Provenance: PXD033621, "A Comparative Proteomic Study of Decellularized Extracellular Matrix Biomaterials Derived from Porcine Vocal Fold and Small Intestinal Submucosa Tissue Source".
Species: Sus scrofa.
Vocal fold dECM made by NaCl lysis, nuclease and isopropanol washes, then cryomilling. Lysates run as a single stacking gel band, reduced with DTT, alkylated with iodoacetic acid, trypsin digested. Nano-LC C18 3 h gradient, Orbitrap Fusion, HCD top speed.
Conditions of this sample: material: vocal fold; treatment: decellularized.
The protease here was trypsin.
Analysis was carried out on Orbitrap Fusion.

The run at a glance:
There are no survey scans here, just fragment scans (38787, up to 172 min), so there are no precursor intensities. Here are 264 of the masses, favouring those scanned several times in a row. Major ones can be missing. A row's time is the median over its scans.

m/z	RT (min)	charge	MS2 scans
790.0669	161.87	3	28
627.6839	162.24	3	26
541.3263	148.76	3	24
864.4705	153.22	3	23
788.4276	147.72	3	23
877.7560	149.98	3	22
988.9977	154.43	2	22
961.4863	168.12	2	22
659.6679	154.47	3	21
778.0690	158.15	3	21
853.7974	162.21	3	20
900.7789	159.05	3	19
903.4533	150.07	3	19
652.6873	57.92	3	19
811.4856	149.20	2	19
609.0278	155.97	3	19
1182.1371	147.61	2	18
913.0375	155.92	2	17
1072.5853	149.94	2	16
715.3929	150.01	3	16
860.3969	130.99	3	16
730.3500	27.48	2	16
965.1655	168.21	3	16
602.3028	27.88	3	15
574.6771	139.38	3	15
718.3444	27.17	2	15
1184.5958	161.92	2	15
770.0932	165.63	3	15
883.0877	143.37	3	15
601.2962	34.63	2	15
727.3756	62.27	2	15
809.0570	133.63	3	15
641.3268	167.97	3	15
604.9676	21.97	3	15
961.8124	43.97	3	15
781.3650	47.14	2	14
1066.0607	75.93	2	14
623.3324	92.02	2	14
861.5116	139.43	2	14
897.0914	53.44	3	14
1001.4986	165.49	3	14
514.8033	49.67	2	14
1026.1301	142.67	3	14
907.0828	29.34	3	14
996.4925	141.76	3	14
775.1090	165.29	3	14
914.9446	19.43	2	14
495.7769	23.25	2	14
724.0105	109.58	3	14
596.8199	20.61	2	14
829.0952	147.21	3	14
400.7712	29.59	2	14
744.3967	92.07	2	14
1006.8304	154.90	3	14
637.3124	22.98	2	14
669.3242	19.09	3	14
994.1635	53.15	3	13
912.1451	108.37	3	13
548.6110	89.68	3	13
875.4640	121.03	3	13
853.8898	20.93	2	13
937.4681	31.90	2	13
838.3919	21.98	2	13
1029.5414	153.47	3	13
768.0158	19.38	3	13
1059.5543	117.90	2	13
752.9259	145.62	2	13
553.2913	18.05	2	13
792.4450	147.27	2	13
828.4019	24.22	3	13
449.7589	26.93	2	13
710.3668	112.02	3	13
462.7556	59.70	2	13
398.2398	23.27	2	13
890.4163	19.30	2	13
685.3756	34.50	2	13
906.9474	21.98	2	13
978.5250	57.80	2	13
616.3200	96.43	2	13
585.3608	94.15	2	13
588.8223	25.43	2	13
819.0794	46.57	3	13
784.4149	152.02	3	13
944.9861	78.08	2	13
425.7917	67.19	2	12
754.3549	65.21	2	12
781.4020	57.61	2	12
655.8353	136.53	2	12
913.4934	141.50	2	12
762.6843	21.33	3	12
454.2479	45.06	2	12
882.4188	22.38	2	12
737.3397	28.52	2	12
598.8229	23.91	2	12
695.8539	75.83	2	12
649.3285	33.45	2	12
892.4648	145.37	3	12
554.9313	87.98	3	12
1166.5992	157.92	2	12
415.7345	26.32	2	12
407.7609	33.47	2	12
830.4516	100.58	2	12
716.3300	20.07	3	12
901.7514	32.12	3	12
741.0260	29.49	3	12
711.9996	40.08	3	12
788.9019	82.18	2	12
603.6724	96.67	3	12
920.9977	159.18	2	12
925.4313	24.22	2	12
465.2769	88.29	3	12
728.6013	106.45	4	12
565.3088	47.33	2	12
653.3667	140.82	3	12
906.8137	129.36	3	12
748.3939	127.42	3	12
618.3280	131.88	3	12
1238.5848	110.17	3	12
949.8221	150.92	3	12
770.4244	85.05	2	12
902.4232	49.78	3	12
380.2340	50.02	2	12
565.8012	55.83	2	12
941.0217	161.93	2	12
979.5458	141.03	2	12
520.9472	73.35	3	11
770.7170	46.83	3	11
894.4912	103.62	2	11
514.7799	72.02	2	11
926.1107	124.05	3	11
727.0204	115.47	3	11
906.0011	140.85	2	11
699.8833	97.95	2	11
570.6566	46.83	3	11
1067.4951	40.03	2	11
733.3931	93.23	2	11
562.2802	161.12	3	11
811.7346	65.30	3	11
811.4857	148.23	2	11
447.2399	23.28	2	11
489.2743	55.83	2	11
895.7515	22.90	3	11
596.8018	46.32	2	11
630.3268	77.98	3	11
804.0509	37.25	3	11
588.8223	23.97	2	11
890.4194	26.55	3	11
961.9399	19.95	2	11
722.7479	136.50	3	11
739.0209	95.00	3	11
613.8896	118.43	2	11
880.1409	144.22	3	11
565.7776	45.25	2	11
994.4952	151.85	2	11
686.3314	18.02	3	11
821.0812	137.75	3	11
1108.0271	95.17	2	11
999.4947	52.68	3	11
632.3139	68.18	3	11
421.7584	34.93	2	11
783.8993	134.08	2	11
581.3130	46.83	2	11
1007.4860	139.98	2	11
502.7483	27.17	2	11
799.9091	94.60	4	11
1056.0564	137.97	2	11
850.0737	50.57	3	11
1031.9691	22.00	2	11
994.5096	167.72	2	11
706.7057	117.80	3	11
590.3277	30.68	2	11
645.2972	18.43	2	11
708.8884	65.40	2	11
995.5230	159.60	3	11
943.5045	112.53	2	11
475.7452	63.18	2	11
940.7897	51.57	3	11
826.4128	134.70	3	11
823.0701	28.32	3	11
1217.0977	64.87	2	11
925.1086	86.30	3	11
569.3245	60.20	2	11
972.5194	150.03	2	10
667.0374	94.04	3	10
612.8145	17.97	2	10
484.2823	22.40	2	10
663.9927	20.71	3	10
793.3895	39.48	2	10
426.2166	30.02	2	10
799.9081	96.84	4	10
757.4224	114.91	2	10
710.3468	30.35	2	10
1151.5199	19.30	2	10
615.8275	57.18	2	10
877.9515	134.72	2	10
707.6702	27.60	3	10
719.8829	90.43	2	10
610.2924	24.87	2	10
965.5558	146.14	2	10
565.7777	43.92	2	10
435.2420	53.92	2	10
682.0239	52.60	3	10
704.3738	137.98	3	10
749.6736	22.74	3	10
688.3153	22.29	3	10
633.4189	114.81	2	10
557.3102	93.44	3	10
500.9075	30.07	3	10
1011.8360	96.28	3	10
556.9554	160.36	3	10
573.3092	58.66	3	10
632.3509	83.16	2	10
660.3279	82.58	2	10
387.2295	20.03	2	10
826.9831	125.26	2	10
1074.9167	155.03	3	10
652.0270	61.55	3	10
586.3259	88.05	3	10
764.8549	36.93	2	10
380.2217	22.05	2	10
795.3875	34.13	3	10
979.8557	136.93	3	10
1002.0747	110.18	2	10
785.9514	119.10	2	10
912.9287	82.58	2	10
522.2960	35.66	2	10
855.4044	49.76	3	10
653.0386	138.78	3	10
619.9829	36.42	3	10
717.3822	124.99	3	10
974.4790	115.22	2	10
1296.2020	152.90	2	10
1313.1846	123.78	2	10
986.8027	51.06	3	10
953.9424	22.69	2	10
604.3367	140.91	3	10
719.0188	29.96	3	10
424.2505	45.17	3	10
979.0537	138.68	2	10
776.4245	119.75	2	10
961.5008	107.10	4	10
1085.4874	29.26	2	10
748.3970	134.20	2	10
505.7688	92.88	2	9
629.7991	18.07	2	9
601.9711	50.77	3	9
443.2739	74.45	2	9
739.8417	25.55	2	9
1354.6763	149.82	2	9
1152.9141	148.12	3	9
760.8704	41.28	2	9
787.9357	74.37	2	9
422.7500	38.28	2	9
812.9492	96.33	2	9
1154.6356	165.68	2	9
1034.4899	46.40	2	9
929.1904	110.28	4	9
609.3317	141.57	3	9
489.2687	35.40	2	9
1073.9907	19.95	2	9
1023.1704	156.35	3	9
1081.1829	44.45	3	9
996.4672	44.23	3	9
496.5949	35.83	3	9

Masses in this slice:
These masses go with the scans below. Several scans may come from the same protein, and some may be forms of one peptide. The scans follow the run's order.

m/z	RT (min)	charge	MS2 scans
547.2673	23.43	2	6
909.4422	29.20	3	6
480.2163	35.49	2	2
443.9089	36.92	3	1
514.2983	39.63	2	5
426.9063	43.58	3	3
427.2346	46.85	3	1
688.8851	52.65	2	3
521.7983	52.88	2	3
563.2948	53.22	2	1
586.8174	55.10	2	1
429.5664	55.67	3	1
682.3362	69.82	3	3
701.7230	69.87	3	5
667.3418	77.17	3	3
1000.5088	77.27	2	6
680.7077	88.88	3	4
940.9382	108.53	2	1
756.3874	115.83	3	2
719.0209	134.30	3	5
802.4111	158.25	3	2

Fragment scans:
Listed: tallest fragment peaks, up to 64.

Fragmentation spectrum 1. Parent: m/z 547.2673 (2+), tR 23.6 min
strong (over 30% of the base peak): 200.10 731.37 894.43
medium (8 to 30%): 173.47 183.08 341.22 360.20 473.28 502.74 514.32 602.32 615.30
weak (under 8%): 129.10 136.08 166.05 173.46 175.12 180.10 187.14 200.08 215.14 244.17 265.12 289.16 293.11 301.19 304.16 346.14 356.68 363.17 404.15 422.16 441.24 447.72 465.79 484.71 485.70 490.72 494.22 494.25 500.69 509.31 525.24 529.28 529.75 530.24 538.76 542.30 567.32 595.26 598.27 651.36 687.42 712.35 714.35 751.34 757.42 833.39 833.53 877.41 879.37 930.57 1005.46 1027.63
Proposed peptide: AQYEEIANR
Reliability: almost certain, 99%
Not ruled out: none in contention
Protein: Keratin, type II cytoskeletal 8 (A0A480KAI2) (or a close relative)
Fragment assignments: Y immonium = 136.08, y1 = 175.12, b2-NH3 = 183.08, b2 = 200.10, internal YE-CO = 265.12, y2 = 289.16, internal YE = 293.11, b3-NH3 = 346.14, y3 = 360.20, b3 = 363.17, internal YEE-H2O = 404.15, internal YEE = 422.16, y7 2+ = 447.72, y4 = 473.28, y8-H2O 2+ = 502.74, prec-NH3 2+ = 538.76, y5 = 602.32, y6-NH3 = 714.35, y6 = 731.37, y7-NH3 = 877.41, y7 = 894.43, y8-NH3 = 1005.46

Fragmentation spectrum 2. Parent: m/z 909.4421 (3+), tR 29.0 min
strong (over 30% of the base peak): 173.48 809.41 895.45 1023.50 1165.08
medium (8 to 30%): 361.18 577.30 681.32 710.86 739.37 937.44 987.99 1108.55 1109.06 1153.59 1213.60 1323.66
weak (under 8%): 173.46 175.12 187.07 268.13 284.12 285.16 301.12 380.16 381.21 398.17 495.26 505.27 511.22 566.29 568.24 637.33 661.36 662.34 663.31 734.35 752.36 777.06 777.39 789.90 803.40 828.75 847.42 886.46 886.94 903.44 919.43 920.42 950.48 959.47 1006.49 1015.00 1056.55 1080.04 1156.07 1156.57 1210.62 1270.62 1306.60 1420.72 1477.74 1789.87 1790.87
Proposed peptide: unassigned

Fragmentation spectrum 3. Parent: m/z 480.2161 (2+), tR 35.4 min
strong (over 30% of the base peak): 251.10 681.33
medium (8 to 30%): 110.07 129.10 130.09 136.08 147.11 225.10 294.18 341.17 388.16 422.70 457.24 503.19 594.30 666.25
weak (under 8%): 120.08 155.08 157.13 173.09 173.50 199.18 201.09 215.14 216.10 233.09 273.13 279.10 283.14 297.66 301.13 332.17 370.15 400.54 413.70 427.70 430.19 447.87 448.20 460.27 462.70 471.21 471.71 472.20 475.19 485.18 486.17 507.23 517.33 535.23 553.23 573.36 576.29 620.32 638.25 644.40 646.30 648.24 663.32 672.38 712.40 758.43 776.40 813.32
Proposed peptide: DYSHYFK
Reliability: almost certain, 99%
Not ruled out: none in contention
Protein: a variant or close relative of Keratin 19 (KRT19, A0A8D1DHP1)
Fragment assignments: H immonium = 110.07, F immonium = 120.08, y1-H2O = 129.10, y1-NH3 = 130.09, Y immonium = 136.08, y1 = 147.11, internal SH = 225.10, a2 = 251.10, internal HY-CO = 273.13, b2 = 279.10, y2 = 294.18, y4 2+ = 297.66, internal HY = 301.13, y5-H2O 2+ = 332.17, y5 2+ = 341.17, internal YSH-H2O = 370.15, internal YSH = 388.16, y6-H2O 2+ = 413.70, y6 2+ = 422.70, internal HYF = 448.20, y3 = 457.24, prec-H2O 2+ = 471.21, prec-NH3 2+ = 471.71, a4 = 475.19, b4-H2O = 485.18, b4 = 503.19, internal SHYF = 535.23, y4-H2O = 576.29, y4 = 594.30, a5 = 638.25, b5-H2O = 648.24, y5-H2O = 663.32, b5 = 666.25, y5 = 681.33, b6 = 813.32

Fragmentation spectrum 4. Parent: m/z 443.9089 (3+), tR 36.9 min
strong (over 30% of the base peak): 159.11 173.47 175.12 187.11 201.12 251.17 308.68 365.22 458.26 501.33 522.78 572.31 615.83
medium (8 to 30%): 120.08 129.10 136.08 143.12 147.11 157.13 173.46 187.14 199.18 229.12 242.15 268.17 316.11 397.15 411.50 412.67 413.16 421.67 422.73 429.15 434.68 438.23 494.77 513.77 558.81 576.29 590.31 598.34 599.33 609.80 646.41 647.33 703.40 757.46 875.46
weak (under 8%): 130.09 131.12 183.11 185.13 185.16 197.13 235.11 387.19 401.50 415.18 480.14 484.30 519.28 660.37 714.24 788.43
Proposed peptide: VSVEADIN[Deamidated]GLRR
Reliability: almost certain, 99%
Not ruled out: none in contention
Protein: a variant or close relative of Keratin 19 (KRT19, A0A8D1DHP1)
Fragment assignments: a2 = 159.11, y1 = 175.12, b2 = 187.11, internal VE-CO = 201.12, internal VE = 229.12, y4 2+ = 251.17, b3-H2O = 268.17, y5 2+ = 308.68, internal EAD = 316.11, y6 2+ = 365.22, internal SVEA = 387.19, internal VEAD = 415.18, y7 2+ = 422.73, prec-NH3 3+ = 438.23, y8 2+ = 458.26, y4-NH3 = 484.30, y4 = 501.33, y9-H2O 2+ = 513.77, y9 2+ = 522.78, y10 2+ = 572.31, y5-NH3 = 599.33, y11 2+ = 615.83

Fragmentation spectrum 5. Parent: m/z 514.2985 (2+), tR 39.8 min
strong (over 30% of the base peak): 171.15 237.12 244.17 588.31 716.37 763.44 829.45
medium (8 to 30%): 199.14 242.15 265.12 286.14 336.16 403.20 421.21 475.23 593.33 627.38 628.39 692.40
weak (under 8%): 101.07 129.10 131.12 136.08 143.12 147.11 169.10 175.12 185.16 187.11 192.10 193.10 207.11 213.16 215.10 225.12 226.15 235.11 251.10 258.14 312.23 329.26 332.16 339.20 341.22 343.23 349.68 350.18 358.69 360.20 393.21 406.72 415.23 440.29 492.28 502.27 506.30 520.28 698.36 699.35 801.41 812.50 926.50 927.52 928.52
Proposed peptide: VVLQIDNAR
Reliability: almost certain, 99%
Not ruled out: none in contention
Protein: Keratin 19 (KRT19, A0A8D1DHP1) (or a close relative)
Fragment assignments: Q immonium = 101.07, a2 = 171.15, y1 = 175.12, b2 = 199.14, b3 = 312.23, internal VLQ = 341.22, y6-H2O 2+ = 349.68, y6-NH3 2+ = 350.18, y6 2+ = 358.69, y3 = 360.20, y7-NH3 2+ = 406.72, y7 2+ = 415.23, b4 = 440.29, y4 = 475.23, y5 = 588.31, y6-H2O = 698.36, y6-NH3 = 699.35, y6 = 716.37, y7 = 829.45, y8 = 928.52
Further peaks fit a co-eluting peptide: TYAVSYVPK/2 at m/z 514.28, with y1 = 147.11, y2 = 244.17, b2 = 265.12, b3 = 336.16, y3 = 343.23, y4 = 506.30, y5 = 593.33, y6 = 692.40, y7 = 763.44, y8 = 926.50

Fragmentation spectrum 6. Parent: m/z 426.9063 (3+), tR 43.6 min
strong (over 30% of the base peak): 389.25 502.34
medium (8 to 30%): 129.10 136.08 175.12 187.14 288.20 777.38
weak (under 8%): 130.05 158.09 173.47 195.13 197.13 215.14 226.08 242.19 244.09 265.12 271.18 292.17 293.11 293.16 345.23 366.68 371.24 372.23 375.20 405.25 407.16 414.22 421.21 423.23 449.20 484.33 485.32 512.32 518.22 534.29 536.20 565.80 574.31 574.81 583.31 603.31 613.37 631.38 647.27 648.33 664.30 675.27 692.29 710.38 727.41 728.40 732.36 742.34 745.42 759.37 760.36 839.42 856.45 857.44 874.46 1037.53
Proposed peptide: LKYENELTLR
Reliability: almost certain, 99%
Not ruled out: none in contention
Protein: Keratin 19 (KRT19, A0A8D1DHP1) (or a close relative)
Fragment assignments: Y immonium = 136.08, y1-NH3 = 158.09, y1 = 175.12, internal LT-CO = 187.14, y3 2+ = 195.13, internal LT-H2O = 197.13, internal LT = 215.14, internal EN-H2O = 226.08, b2 = 242.19, internal EN = 244.09, internal YE-CO = 265.12, y2-NH3 = 271.18, y2 = 288.20, internal KY = 292.17, internal YE = 293.11, y3-H2O = 371.24, y3-NH3 = 372.23, y3 = 389.25, b3 = 405.25, internal YEN = 407.16, internal KYE = 421.21, y4-H2O = 484.33, y4 = 502.34, b4 = 534.29, internal YENE = 536.20, y9-H2O 2+ = 574.31, y9-NH3 2+ = 574.81, y9 2+ = 583.31, y5-H2O = 613.37, y5 = 631.38, b5 = 648.33, y6-H2O = 727.41, y6 = 745.42, b6-H2O = 759.37, b6-NH3 = 760.36, b6 = 777.38, y7-H2O = 856.45, y7-NH3 = 857.44, y7 = 874.46, y8 = 1037.53

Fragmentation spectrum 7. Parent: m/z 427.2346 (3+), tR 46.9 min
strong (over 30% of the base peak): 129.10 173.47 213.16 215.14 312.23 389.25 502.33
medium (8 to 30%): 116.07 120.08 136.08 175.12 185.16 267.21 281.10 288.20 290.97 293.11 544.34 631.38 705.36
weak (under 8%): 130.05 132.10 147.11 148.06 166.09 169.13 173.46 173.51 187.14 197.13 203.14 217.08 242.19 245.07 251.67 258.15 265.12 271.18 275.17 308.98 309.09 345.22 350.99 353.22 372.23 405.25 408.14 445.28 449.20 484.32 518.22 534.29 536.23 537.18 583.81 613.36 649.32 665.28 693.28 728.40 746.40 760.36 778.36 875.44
Relative to scan 6, this peptide measures about 0.98 Da heavier. Shared peaks include scan 6's b2, b3, b4, y1, y2, y3, y4 and y5. Shifted by that mass, divided by the ion's charge: that scan's b5 to 649.32, b6 to 778.36, y6 to 746.40, y7 to 875.44, y9 2+ to 583.81.
Proposed peptide: LKYEN[Deamidated]ELTLR
Reliability: almost certain, 99%
Not ruled out: none in contention
Protein: Keratin 19 (KRT19, A0A8D1DHP1) (or a close relative)
Fragment assignments: Y immonium = 136.08, y1 = 175.12, b2 = 242.19, y4 2+ = 251.67, y2-NH3 = 271.18, y2 = 288.20, y3 = 389.25, b3 = 405.25, internal YEN[Deamidated] = 408.14, y4-H2O = 484.32, y4 = 502.33, b4 = 534.29, internal KYEN[Deamidated] = 536.23, internal YEN[Deamidated]E = 537.18, y9 2+ = 583.81, y5-H2O = 613.36, y5 = 631.38, b5 = 649.32, y6-H2O = 728.40, y6 = 746.40, b6-H2O = 760.36, b6 = 778.36, y7 = 875.44

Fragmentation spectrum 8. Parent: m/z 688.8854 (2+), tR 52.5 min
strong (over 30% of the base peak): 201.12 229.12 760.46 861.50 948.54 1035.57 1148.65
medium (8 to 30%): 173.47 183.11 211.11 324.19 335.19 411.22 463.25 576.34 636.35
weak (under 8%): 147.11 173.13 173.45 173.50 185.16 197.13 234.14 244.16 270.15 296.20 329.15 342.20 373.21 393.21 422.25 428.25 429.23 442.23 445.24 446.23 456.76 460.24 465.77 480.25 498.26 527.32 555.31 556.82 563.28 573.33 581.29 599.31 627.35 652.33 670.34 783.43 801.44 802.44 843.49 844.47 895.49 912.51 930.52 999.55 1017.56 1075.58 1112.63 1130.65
Proposed peptide: EVISSTALIQTSK
Reliability: almost certain, 99%
Not ruled out: none in contention
Protein: Keratin 19 (KRT19, A0A8D1DHP1) (or a close relative)
Fragment assignments: y1 = 147.11, a2 = 201.12, b2-H2O = 211.11, b2 = 229.12, y2 = 234.14, b3-H2O = 324.19, y3 = 335.19, b3 = 342.20, internal STAL = 373.21, b4-H2O = 411.22, y8-H2O 2+ = 422.25, b4 = 429.23, y4-H2O = 445.24, y4-NH3 = 446.23, y4 = 463.25, y9-H2O 2+ = 465.77, b5-H2O = 498.26, y5 = 576.34, b6-H2O = 599.31, b7-H2O = 670.34, y7 = 760.46, b8-H2O = 783.43, b8 = 801.44, y8-H2O = 843.49, y8 = 861.50, y9-H2O = 930.52, y9 = 948.54, y10-H2O = 1017.56, y10 = 1035.57, y11-H2O = 1130.65, y11 = 1148.65

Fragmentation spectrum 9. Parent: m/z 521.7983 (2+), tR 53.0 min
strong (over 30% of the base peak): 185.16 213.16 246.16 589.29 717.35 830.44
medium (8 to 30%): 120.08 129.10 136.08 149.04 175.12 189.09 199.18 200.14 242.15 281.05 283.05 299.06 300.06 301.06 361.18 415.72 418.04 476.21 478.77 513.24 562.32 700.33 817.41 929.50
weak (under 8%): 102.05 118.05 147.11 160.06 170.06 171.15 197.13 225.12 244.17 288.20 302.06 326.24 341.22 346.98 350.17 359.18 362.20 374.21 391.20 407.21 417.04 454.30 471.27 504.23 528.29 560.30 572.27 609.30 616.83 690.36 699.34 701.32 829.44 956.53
Proposed peptide: IVLQIDN[Deamidated]AR
Reliability: more likely than not, 80%
Not ruled out: LVLQIDN[Deamidated]AR - less likely, 15%
Protein: a variant or close relative of Keratin 19 (KRT19, A0A8D1DHP1)
Fragment assignments for the leading candidate: y1 = 175.12, a2 = 185.16, b2 = 213.16, internal LQ = 242.15, y2 = 246.16, b3 = 326.24, internal VLQ = 341.22, y6-H2O 2+ = 350.17, y6 2+ = 359.18, y3 = 361.18, y7-NH3 2+ = 407.21, y7 2+ = 415.72, b4 = 454.30, y4 = 476.21, y5-NH3 = 572.27, y5 = 589.29, y6-H2O = 699.34, y6-NH3 = 700.33, y6 = 717.35, y7 = 830.44, y8 = 929.50

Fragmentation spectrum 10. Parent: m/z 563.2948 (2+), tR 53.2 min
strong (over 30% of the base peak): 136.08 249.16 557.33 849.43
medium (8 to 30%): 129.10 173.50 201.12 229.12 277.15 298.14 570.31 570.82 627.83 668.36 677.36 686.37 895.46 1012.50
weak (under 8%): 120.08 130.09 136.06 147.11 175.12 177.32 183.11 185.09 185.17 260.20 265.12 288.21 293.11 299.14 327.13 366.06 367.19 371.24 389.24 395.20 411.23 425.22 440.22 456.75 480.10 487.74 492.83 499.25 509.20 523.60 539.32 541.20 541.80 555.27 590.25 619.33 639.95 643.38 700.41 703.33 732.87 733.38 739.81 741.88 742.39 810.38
Proposed peptide: LYYEPAELK
Reliability: almost certain, 99%
Not ruled out: none in contention
Protein: Phosphorylase b kinase regulatory subunit (PHKA1, F1RPM0)
Fragment assignments: y1-H2O = 129.10, y1-NH3 = 130.09, Y immonium = 136.08, y1 = 147.11, a2 = 249.16, y2 = 260.20, internal YE-CO = 265.12, b2 = 277.15, internal YE = 293.11, internal EPA = 298.14, internal YY-CO = 299.14, internal YY = 327.13, y3 = 389.24, internal PAEL = 411.23, b3 = 440.22, y5-H2O = 539.32, y5 = 557.33, y6-H2O = 668.36, y6 = 686.37, y7 = 849.43, y8 = 1012.50

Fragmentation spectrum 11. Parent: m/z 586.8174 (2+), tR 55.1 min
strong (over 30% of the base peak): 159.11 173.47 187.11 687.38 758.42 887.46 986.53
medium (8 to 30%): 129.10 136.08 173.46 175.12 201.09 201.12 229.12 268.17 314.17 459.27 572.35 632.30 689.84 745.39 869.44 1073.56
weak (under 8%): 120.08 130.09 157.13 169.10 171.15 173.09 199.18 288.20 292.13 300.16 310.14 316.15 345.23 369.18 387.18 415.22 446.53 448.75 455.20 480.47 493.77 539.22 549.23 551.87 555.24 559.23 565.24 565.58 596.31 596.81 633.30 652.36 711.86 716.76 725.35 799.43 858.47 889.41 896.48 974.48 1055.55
Compared with scan 4, the neutral mass is about 157.08 Da lighter. Recurring here: that scan's b2 and y1. Shifted by that mass, divided by the ion's charge: that scan's y10 2+ to 493.77 (y9 2+ here).
Proposed peptide: VSVEADINGLR
Reliability: almost certain, 99%
Not ruled out: none in contention
Protein: a variant or close relative of Keratin 19 (KRT19, A0A8D1DHP1)
Fragment assignments: a2 = 159.11, b2-H2O = 169.10, y1 = 175.12, b2 = 187.11, internal VE-CO = 201.12, internal VE = 229.12, b3-H2O = 268.17, y2 = 288.20, internal VEA = 300.16, internal SVE = 316.15, y3 = 345.23, b4 = 415.22, y4 = 459.27, y9 2+ = 493.77, y5 = 572.35, y6 = 687.38, y7 = 758.42, y8-H2O = 869.44, y8 = 887.46, y9 = 986.53, y10-H2O = 1055.55, y10 = 1073.56
Further peaks fit a co-eluting peptide: AELLLEEAQR/2 at m/z 586.32, with b2 = 201.09, b3 = 314.17, y5 = 632.30, y6 = 745.39, y7 = 858.47

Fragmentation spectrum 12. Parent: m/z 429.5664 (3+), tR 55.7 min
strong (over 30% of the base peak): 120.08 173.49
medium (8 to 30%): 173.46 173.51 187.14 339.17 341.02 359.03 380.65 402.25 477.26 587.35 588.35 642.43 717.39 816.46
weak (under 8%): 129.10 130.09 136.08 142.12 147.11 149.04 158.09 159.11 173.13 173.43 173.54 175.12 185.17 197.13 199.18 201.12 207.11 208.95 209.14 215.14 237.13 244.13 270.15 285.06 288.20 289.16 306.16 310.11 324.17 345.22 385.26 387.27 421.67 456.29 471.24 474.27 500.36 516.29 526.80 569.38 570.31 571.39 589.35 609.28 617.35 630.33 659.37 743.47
Proposed peptide: FSVHVESVLNR
Reliability: almost certain, 99%
Not ruled out: none in contention
Protein: Phosphorylase b kinase regulatory subunit (PHKA1, F1RPM0)
Fragment assignments: F immonium = 120.08, y1-NH3 = 158.09, y1 = 175.12, a2 = 207.11, y2 = 289.16, internal SVH-H2O = 306.16, internal SVH = 324.17, y3 = 402.25, b4 = 471.24, y8 2+ = 477.26, y9 2+ = 526.80, b5 = 570.31, y5 = 588.35, y6 = 717.39, y7 = 816.46

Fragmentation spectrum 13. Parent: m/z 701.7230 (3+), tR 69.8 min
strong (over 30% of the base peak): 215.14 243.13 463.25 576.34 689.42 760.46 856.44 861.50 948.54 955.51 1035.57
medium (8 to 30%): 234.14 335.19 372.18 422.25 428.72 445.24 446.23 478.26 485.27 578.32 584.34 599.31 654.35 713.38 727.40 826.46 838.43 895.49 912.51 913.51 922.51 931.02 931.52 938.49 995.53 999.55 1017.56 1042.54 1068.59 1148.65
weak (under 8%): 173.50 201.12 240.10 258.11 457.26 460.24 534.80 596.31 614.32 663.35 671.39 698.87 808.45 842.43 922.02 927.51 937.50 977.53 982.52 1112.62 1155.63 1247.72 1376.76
Compared with scan 8, the neutral mass is about 726.39 Da heavier. The peaks in common include that scan's y3, y4, y5, y7, y8, y9, y10 and y11. Moved by the same mass: scan 8's b2 to 955.51 (b8 here), b3 to 1068.59 (b9 here), b4 to 1155.63 (b10 here).
Proposed peptide: IEELNKEVISSTALIQTSK
Reliability: almost certain, 99%
Not ruled out: none in contention
Protein: Keratin 19 (KRT19, A0A8D1DHP1) (or a close relative)
Fragment assignments: internal IS = 201.12, a2 = 215.14, y2 = 234.14, b2 = 243.13, y3 = 335.19, b3 = 372.18, y8-H2O 2+ = 422.25, b7 2+ = 428.72, y4-H2O = 445.24, y4-NH3 = 446.23, a4 = 457.26, y4 = 463.25, b8 2+ = 478.26, b4 = 485.27, b9 2+ = 534.80, y5 = 576.34, b10 2+ = 578.32, b5 = 599.31, b12-H2O 2+ = 663.35, y6 = 689.42, b13-H2O 2+ = 698.87, b6 = 727.40, y7 = 760.46, b7-H2O = 838.43, b7 = 856.44, y8 = 861.50, y17-H2O 2+ = 922.02, y17-NH3 2+ = 922.51, a8 = 927.51, y17 2+ = 931.02, y17 2+ iso1 = 931.52, b8-H2O = 937.50, b8-NH3 = 938.49, y9 = 948.54, b8 = 955.51, y10-H2O = 1017.56, y10 = 1035.57, b9 = 1068.59, y11 = 1148.65, b10 = 1155.63, y12 = 1247.72, y13 = 1376.76

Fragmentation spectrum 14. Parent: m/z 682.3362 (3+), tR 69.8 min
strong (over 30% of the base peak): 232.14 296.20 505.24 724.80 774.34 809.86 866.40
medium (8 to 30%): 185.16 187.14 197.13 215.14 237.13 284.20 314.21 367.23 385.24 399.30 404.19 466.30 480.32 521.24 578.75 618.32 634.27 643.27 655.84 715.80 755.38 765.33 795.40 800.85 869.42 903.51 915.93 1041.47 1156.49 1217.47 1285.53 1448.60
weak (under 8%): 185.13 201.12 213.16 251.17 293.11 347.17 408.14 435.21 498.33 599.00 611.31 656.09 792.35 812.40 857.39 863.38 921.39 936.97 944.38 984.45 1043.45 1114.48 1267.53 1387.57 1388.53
Proposed peptide: ITVLC[Carboxymethyl]LPC[Carboxymethyl]LLGEDPETGR
Reliability: about even, 60%
Not ruled out: none in contention
Protein: Transforming acidic coiled-coil-containing protein C-terminal domain-containing protein (LOC106506226, A0A287BQ28), if the peptide is right
Fragment assignments: a2 = 187.14, b2-H2O = 197.13, b2 = 215.14, y2 = 232.14, internal LLG = 284.20, b3-H2O = 296.20, b3 = 314.21, y14-H2O 2+ = 800.85, y14 2+ = 809.86, y15-H2O 2+ = 857.39, y15 2+ = 866.40, y16 2+ = 915.93

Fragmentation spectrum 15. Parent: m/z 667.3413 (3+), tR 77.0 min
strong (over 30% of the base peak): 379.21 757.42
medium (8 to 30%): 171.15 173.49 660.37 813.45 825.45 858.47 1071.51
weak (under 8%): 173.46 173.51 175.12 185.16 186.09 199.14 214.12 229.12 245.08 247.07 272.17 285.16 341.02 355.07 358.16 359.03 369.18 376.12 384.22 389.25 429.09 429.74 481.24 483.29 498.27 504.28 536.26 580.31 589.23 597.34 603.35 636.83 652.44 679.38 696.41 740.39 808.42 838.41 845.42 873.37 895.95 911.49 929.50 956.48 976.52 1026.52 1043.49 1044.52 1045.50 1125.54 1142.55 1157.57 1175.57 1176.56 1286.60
Proposed peptide: VVGQVNVEMDATPGVDLTR
Reliability: almost certain, 99%
Not ruled out: none in contention
Protein: Keratin 19 (KRT19, A0A8D1DHP1) (or a close relative)
Fragment assignments: a2 = 171.15, y1 = 175.12, internal GQ = 186.09, b2 = 199.14, internal VN = 214.12, internal VE = 229.12, internal MD = 247.07, internal VGQ = 285.16, internal PGVD = 369.18, internal EMD = 376.12, y7 2+ = 379.21, b4 = 384.22, y3 = 389.25, y8 2+ = 429.74, b5 = 483.29, y4 = 504.28, b6-NH3 = 580.31, b6 = 597.34, y5 = 603.35, y6 = 660.37, b7-NH3 = 679.38, b7 = 696.41, y7-NH3 = 740.39, y7 = 757.42, b8-NH3 = 808.42, b8 = 825.45, y8 = 858.47, y9-H2O = 911.49, y9 = 929.50, b9 = 956.48, y10-H2O = 1026.52, y10 = 1044.52, b10 = 1071.51, b11 = 1142.55, y11-H2O = 1157.57, y11 = 1175.57, y12-H2O = 1286.60

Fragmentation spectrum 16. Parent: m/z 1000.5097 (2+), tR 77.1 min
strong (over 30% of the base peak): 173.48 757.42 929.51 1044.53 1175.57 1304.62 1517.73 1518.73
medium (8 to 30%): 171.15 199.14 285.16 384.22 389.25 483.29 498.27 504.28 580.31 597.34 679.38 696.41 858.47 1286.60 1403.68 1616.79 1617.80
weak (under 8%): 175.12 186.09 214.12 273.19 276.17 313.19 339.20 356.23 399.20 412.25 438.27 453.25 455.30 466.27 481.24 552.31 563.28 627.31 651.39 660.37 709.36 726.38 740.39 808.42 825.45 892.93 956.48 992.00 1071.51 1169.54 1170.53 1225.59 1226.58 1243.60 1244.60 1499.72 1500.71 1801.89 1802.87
Same neutral mass as scan 15, at another charge and at about the same time. The peaks in common include that scan's y3, y4, y6, y7, y8, y9, y10 and y11.
Proposed peptide: VVGQVNVEMDATPGVDLTR
Reliability: almost certain, 99%
Not ruled out: none in contention
Protein: Keratin 19 (KRT19, A0A8D1DHP1) (or a close relative)
Fragment assignments: a2 = 171.15, y1 = 175.12, internal GQ = 186.09, b2 = 199.14, internal VN = 214.12, y2 = 276.17, internal VGQ = 285.16, internal VNV = 313.19, a4 = 356.23, b4 = 384.22, y3 = 389.25, internal GQVN = 399.20, a5 = 455.30, b5-NH3 = 466.27, b5 = 483.29, y4 = 504.28, b6-NH3 = 580.31, b6 = 597.34, y6 = 660.37, b7-NH3 = 679.38, b7 = 696.41, y7-NH3 = 740.39, y7 = 757.42, b8-NH3 = 808.42, b8 = 825.45, y8 = 858.47, y17-NH3 2+ = 892.93, y9 = 929.51, b9 = 956.48, prec-NH3 2+ = 992.00, y10 = 1044.53, b10 = 1071.51, y11 = 1175.57, b12-H2O = 1225.59, b12-NH3 = 1226.58, b12 = 1243.60, b12 iso1 = 1244.60, y12-H2O = 1286.60, y12 = 1304.62, y13 = 1403.68, y14-H2O = 1499.72, y14-NH3 = 1500.71, y14 = 1517.73, y14 iso1 = 1518.73, y15 = 1616.79, y15 iso1 = 1617.80, y17 = 1801.89

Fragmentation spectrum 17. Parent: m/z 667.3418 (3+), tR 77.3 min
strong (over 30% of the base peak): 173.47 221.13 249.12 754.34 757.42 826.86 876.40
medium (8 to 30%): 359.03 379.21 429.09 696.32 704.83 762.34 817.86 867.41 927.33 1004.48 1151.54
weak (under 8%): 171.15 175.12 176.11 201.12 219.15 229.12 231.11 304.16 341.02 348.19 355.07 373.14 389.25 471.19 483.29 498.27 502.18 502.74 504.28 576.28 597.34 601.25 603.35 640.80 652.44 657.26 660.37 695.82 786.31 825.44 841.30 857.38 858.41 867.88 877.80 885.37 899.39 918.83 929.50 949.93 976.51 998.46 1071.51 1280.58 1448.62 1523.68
The same neutral mass as scan 16, at another charge and at about the same time. Recurring here: that scan's b8, b10, y1, y3, y4, y6, y7 and y9.
Proposed peptide: VVGQVNVEMDATPGVDLTR
Reliability: highly likely, 90%
Not ruled out: none in contention
Protein: Keratin 19 (KRT19, A0A8D1DHP1) (or a close relative)
Fragment assignments: a2 = 171.15, y1 = 175.12, y7 2+ = 379.21, y3 = 389.25, b5 = 483.29, y4 = 504.28, b6 = 597.34, y5 = 603.35, y6 = 660.37, y7 = 757.42, b8 = 825.44, y9 = 929.50, b10 = 1071.51

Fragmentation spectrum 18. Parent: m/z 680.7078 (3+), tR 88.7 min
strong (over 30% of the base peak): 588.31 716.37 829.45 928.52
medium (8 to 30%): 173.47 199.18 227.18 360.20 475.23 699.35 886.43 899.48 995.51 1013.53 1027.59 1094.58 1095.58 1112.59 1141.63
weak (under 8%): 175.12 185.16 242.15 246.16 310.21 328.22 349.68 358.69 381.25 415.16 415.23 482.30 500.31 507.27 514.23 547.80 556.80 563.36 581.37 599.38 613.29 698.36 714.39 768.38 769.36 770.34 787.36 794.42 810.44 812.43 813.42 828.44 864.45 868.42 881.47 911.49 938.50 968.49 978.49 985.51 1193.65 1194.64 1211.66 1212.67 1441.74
Against scan 5, the neutral mass is about 1012.52 Da heavier. Recurring here: that scan's y3, y4, y5, y6, y6 2+, y7, y7 2+ and y8. Shifted by that mass: that scan's b2 to 1211.66 (b12 here).
Proposed peptide: ILTATVDNANVVLQIDNAR
Reliability: almost certain, 99%
Not ruled out: none in contention
Protein: a variant or close relative of Keratin 19 (KRT19, A0A8D1DHP1)
Fragment assignments: y1 = 175.12, a2 = 199.18, b2 = 227.18, internal LQ = 242.15, y2 = 246.16, b3-H2O = 310.21, b3 = 328.22, y6-H2O 2+ = 349.68, y6 2+ = 358.69, y3 = 360.20, b4-H2O = 381.25, internal DNAN = 415.16, y7 2+ = 415.23, y4 = 475.23, b5-H2O = 482.30, b5 = 500.31, b6-H2O = 581.37, y5 = 588.31, b6 = 599.38, y6-H2O = 698.36, y6-NH3 = 699.35, y6 = 716.37, b8-H2O = 810.44, y7-NH3 = 812.43, b8 = 828.44, y7 = 829.45, b9-H2O = 881.47, b9 = 899.48, y8-NH3 = 911.49, y8 = 928.52, b10-H2O = 995.51, b10 = 1013.53, y9 = 1027.59, b11-H2O = 1094.58, b11-NH3 = 1095.58, b11 = 1112.59, y10 = 1141.63, b12-H2O = 1193.65, b12-NH3 = 1194.64, b12 = 1211.66, y11 = 1212.67, y13 = 1441.74

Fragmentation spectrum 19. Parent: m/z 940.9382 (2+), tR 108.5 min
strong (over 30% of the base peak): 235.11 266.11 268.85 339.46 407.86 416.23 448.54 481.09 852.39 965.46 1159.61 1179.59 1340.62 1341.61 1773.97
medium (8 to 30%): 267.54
Proposed peptide: DPASGIC[Carboxymethyl]TLLYDSAPSGR
Reliability: highly likely, 90%
Not ruled out: none in contention
Protein: Phosphorylase b kinase regulatory subunit (PHKA1, F1RPM0)
Fragment assignments: b3-H2O = 266.11, y4 = 416.23, y8 = 852.39, y9 = 965.46, y11 = 1179.59, y12 = 1340.62

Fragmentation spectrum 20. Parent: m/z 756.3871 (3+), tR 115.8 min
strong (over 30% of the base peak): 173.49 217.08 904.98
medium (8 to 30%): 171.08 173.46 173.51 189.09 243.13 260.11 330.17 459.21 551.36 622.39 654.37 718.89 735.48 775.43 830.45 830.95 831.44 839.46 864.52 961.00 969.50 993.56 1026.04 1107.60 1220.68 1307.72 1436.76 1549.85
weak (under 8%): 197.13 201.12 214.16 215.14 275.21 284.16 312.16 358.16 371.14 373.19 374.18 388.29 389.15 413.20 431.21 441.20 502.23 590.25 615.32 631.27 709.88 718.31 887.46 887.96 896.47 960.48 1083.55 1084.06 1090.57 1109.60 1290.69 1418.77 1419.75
Proposed peptide: TDLEMQIESLNEELAYLKK
Reliability: almost certain, 99%
Not ruled out: none in contention
Protein: a variant or close relative of Keratin 19 (KRT19, A0A8D1DHP1)
Fragment assignments: a2 = 189.09, internal SL = 201.12, internal LE-CO = 215.14, b2 = 217.08, internal LE = 243.13, internal MQ = 260.11, y2 = 275.21, b3-H2O = 312.16, b3 = 330.17, internal DLE = 358.16, internal EMQ-H2O = 371.14, internal MQI = 373.19, y3 = 388.29, internal EMQ = 389.15, a4 = 431.21, b4-H2O = 441.20, b4 = 459.21, internal LEMQ = 502.23, y4 = 551.36, b5 = 590.25, y5 = 622.39, y11 2+ = 654.37, y12-H2O 2+ = 709.88, b6 = 718.31, y12 2+ = 718.89, y6 = 735.48, y13 2+ = 775.43, y14-H2O 2+ = 830.45, y14-NH3 2+ = 830.95, y14 2+ = 839.46, y7 = 864.52, y15-NH3 2+ = 896.47, y15 2+ = 904.98, y16 2+ = 969.50, y8 = 993.56, y17 2+ = 1026.04, y18 2+ = 1083.55, y18 2+ iso1 = 1084.06, y9-NH3 = 1090.57, y9 = 1107.60, y10 = 1220.68, y11-NH3 = 1290.69, y11 = 1307.72, y12-NH3 = 1419.75, y12 = 1436.76, y13 = 1549.85

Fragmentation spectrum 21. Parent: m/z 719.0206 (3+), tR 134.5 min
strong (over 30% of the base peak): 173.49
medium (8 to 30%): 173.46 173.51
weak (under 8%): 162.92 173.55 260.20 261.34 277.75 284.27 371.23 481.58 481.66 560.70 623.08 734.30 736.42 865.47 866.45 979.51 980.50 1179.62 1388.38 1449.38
Proposed peptide: TDLEM[Oxidation]QIESLNEELAYLK
Reliability: highly likely, 90%
Not ruled out: none in contention
Protein: a variant or close relative of Keratin 19 (KRT19, A0A8D1DHP1)
Fragment assignments: y2 = 260.20, b6 = 734.30, y6 = 736.42, y7 = 865.47, y8 = 979.51, y10 = 1179.62

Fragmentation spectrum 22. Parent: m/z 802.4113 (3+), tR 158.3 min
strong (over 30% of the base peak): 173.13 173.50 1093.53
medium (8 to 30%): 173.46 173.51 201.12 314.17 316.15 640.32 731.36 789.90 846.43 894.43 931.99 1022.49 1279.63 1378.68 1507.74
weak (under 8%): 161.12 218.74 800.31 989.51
Proposed peptide: SLDLDGIIAEVK[Carboxymethyl]AQYEEIANR
Reliability: more likely than not, 75%
Not ruled out: none in contention
Protein: Keratin, type II cytoskeletal 8 (A0A480KAI2) (or a close relative), if the peptide is right
Fragment assignments: a2 = 173.13, b2 = 201.12, internal IAE = 314.17, b3 = 316.15, y10 2+ = 640.32, y6 = 731.36, y13 2+ = 789.90, y14 2+ = 846.43, y7 = 894.43, y8 = 1022.49, y9 = 1093.53, y10 = 1279.63, y11 = 1378.68, y12 = 1507.74

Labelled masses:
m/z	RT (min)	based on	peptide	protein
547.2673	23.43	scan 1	AQYEEIANR	Keratin, type II cytoskeletal 8 (A0A480KAI2) (or a close relative)
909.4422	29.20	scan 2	not assigned	-
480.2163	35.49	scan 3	DYSHYFK	a variant or close relative of KRT19
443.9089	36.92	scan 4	VSVEADIN[Deamidated]GLRR	a variant or close relative of KRT19
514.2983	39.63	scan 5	VVLQIDNAR	KRT19 (or a close relative)
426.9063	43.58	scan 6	LKYENELTLR	KRT19 (or a close relative)
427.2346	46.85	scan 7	LKYEN[Deamidated]ELTLR	KRT19 (or a close relative)
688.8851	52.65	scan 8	EVISSTALIQTSK	KRT19 (or a close relative)
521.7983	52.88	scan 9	IVLQIDN[Deamidated]AR (I or L uncertain)	a variant or close relative of KRT19
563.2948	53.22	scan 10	LYYEPAELK	PHKA1
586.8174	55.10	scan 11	VSVEADINGLR	a variant or close relative of KRT19
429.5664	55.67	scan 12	FSVHVESVLNR	PHKA1
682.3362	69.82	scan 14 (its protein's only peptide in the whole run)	ITVLC[Carboxymethyl]LPC[Carboxymethyl]LLGEDPETGR (uncertain)	Transforming acidic coiled-coil-containing protein C-terminal domain-containing protein (A0A287BQ28), if the peptide is right (rests on one peptide)
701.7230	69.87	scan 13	IEELNKEVISSTALIQTSK	KRT19 (or a close relative)
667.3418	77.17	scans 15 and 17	VVGQVNVEMDATPGVDLTR	KRT19 (or a close relative)
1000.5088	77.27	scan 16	VVGQVNVEMDATPGVDLTR	KRT19 (or a close relative)
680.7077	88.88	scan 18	ILTATVDNANVVLQIDNAR	a variant or close relative of KRT19
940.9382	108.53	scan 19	DPASGIC[Carboxymethyl]TLLYDSAPSGR	PHKA1
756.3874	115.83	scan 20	TDLEMQIESLNEELAYLKK	a variant or close relative of KRT19
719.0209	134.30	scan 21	TDLEM[Oxidation]QIESLNEELAYLK	a variant or close relative of KRT19
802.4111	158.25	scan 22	SLDLDGIIAEVK[Carboxymethyl]AQYEEIANR (uncertain)	Keratin, type II cytoskeletal 8 (A0A480KAI2) (or a close relative), if the peptide is right

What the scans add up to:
- Scans 3, 4, 5, 6, 7, 8, 9, 11, 13, 15, 16, 17, 18, 20 and 21: 12 peptides of Keratin 19 (KRT19, A0A8D1DHP1) or of its close relatives.
- Scans 10, 12 and 19: 3 peptides of Phosphorylase b kinase regulatory subunit (PHKA1, F1RPM0). These scans cover residues 311-319, 1111-1121 and 1183-1200 of its 1227 residues.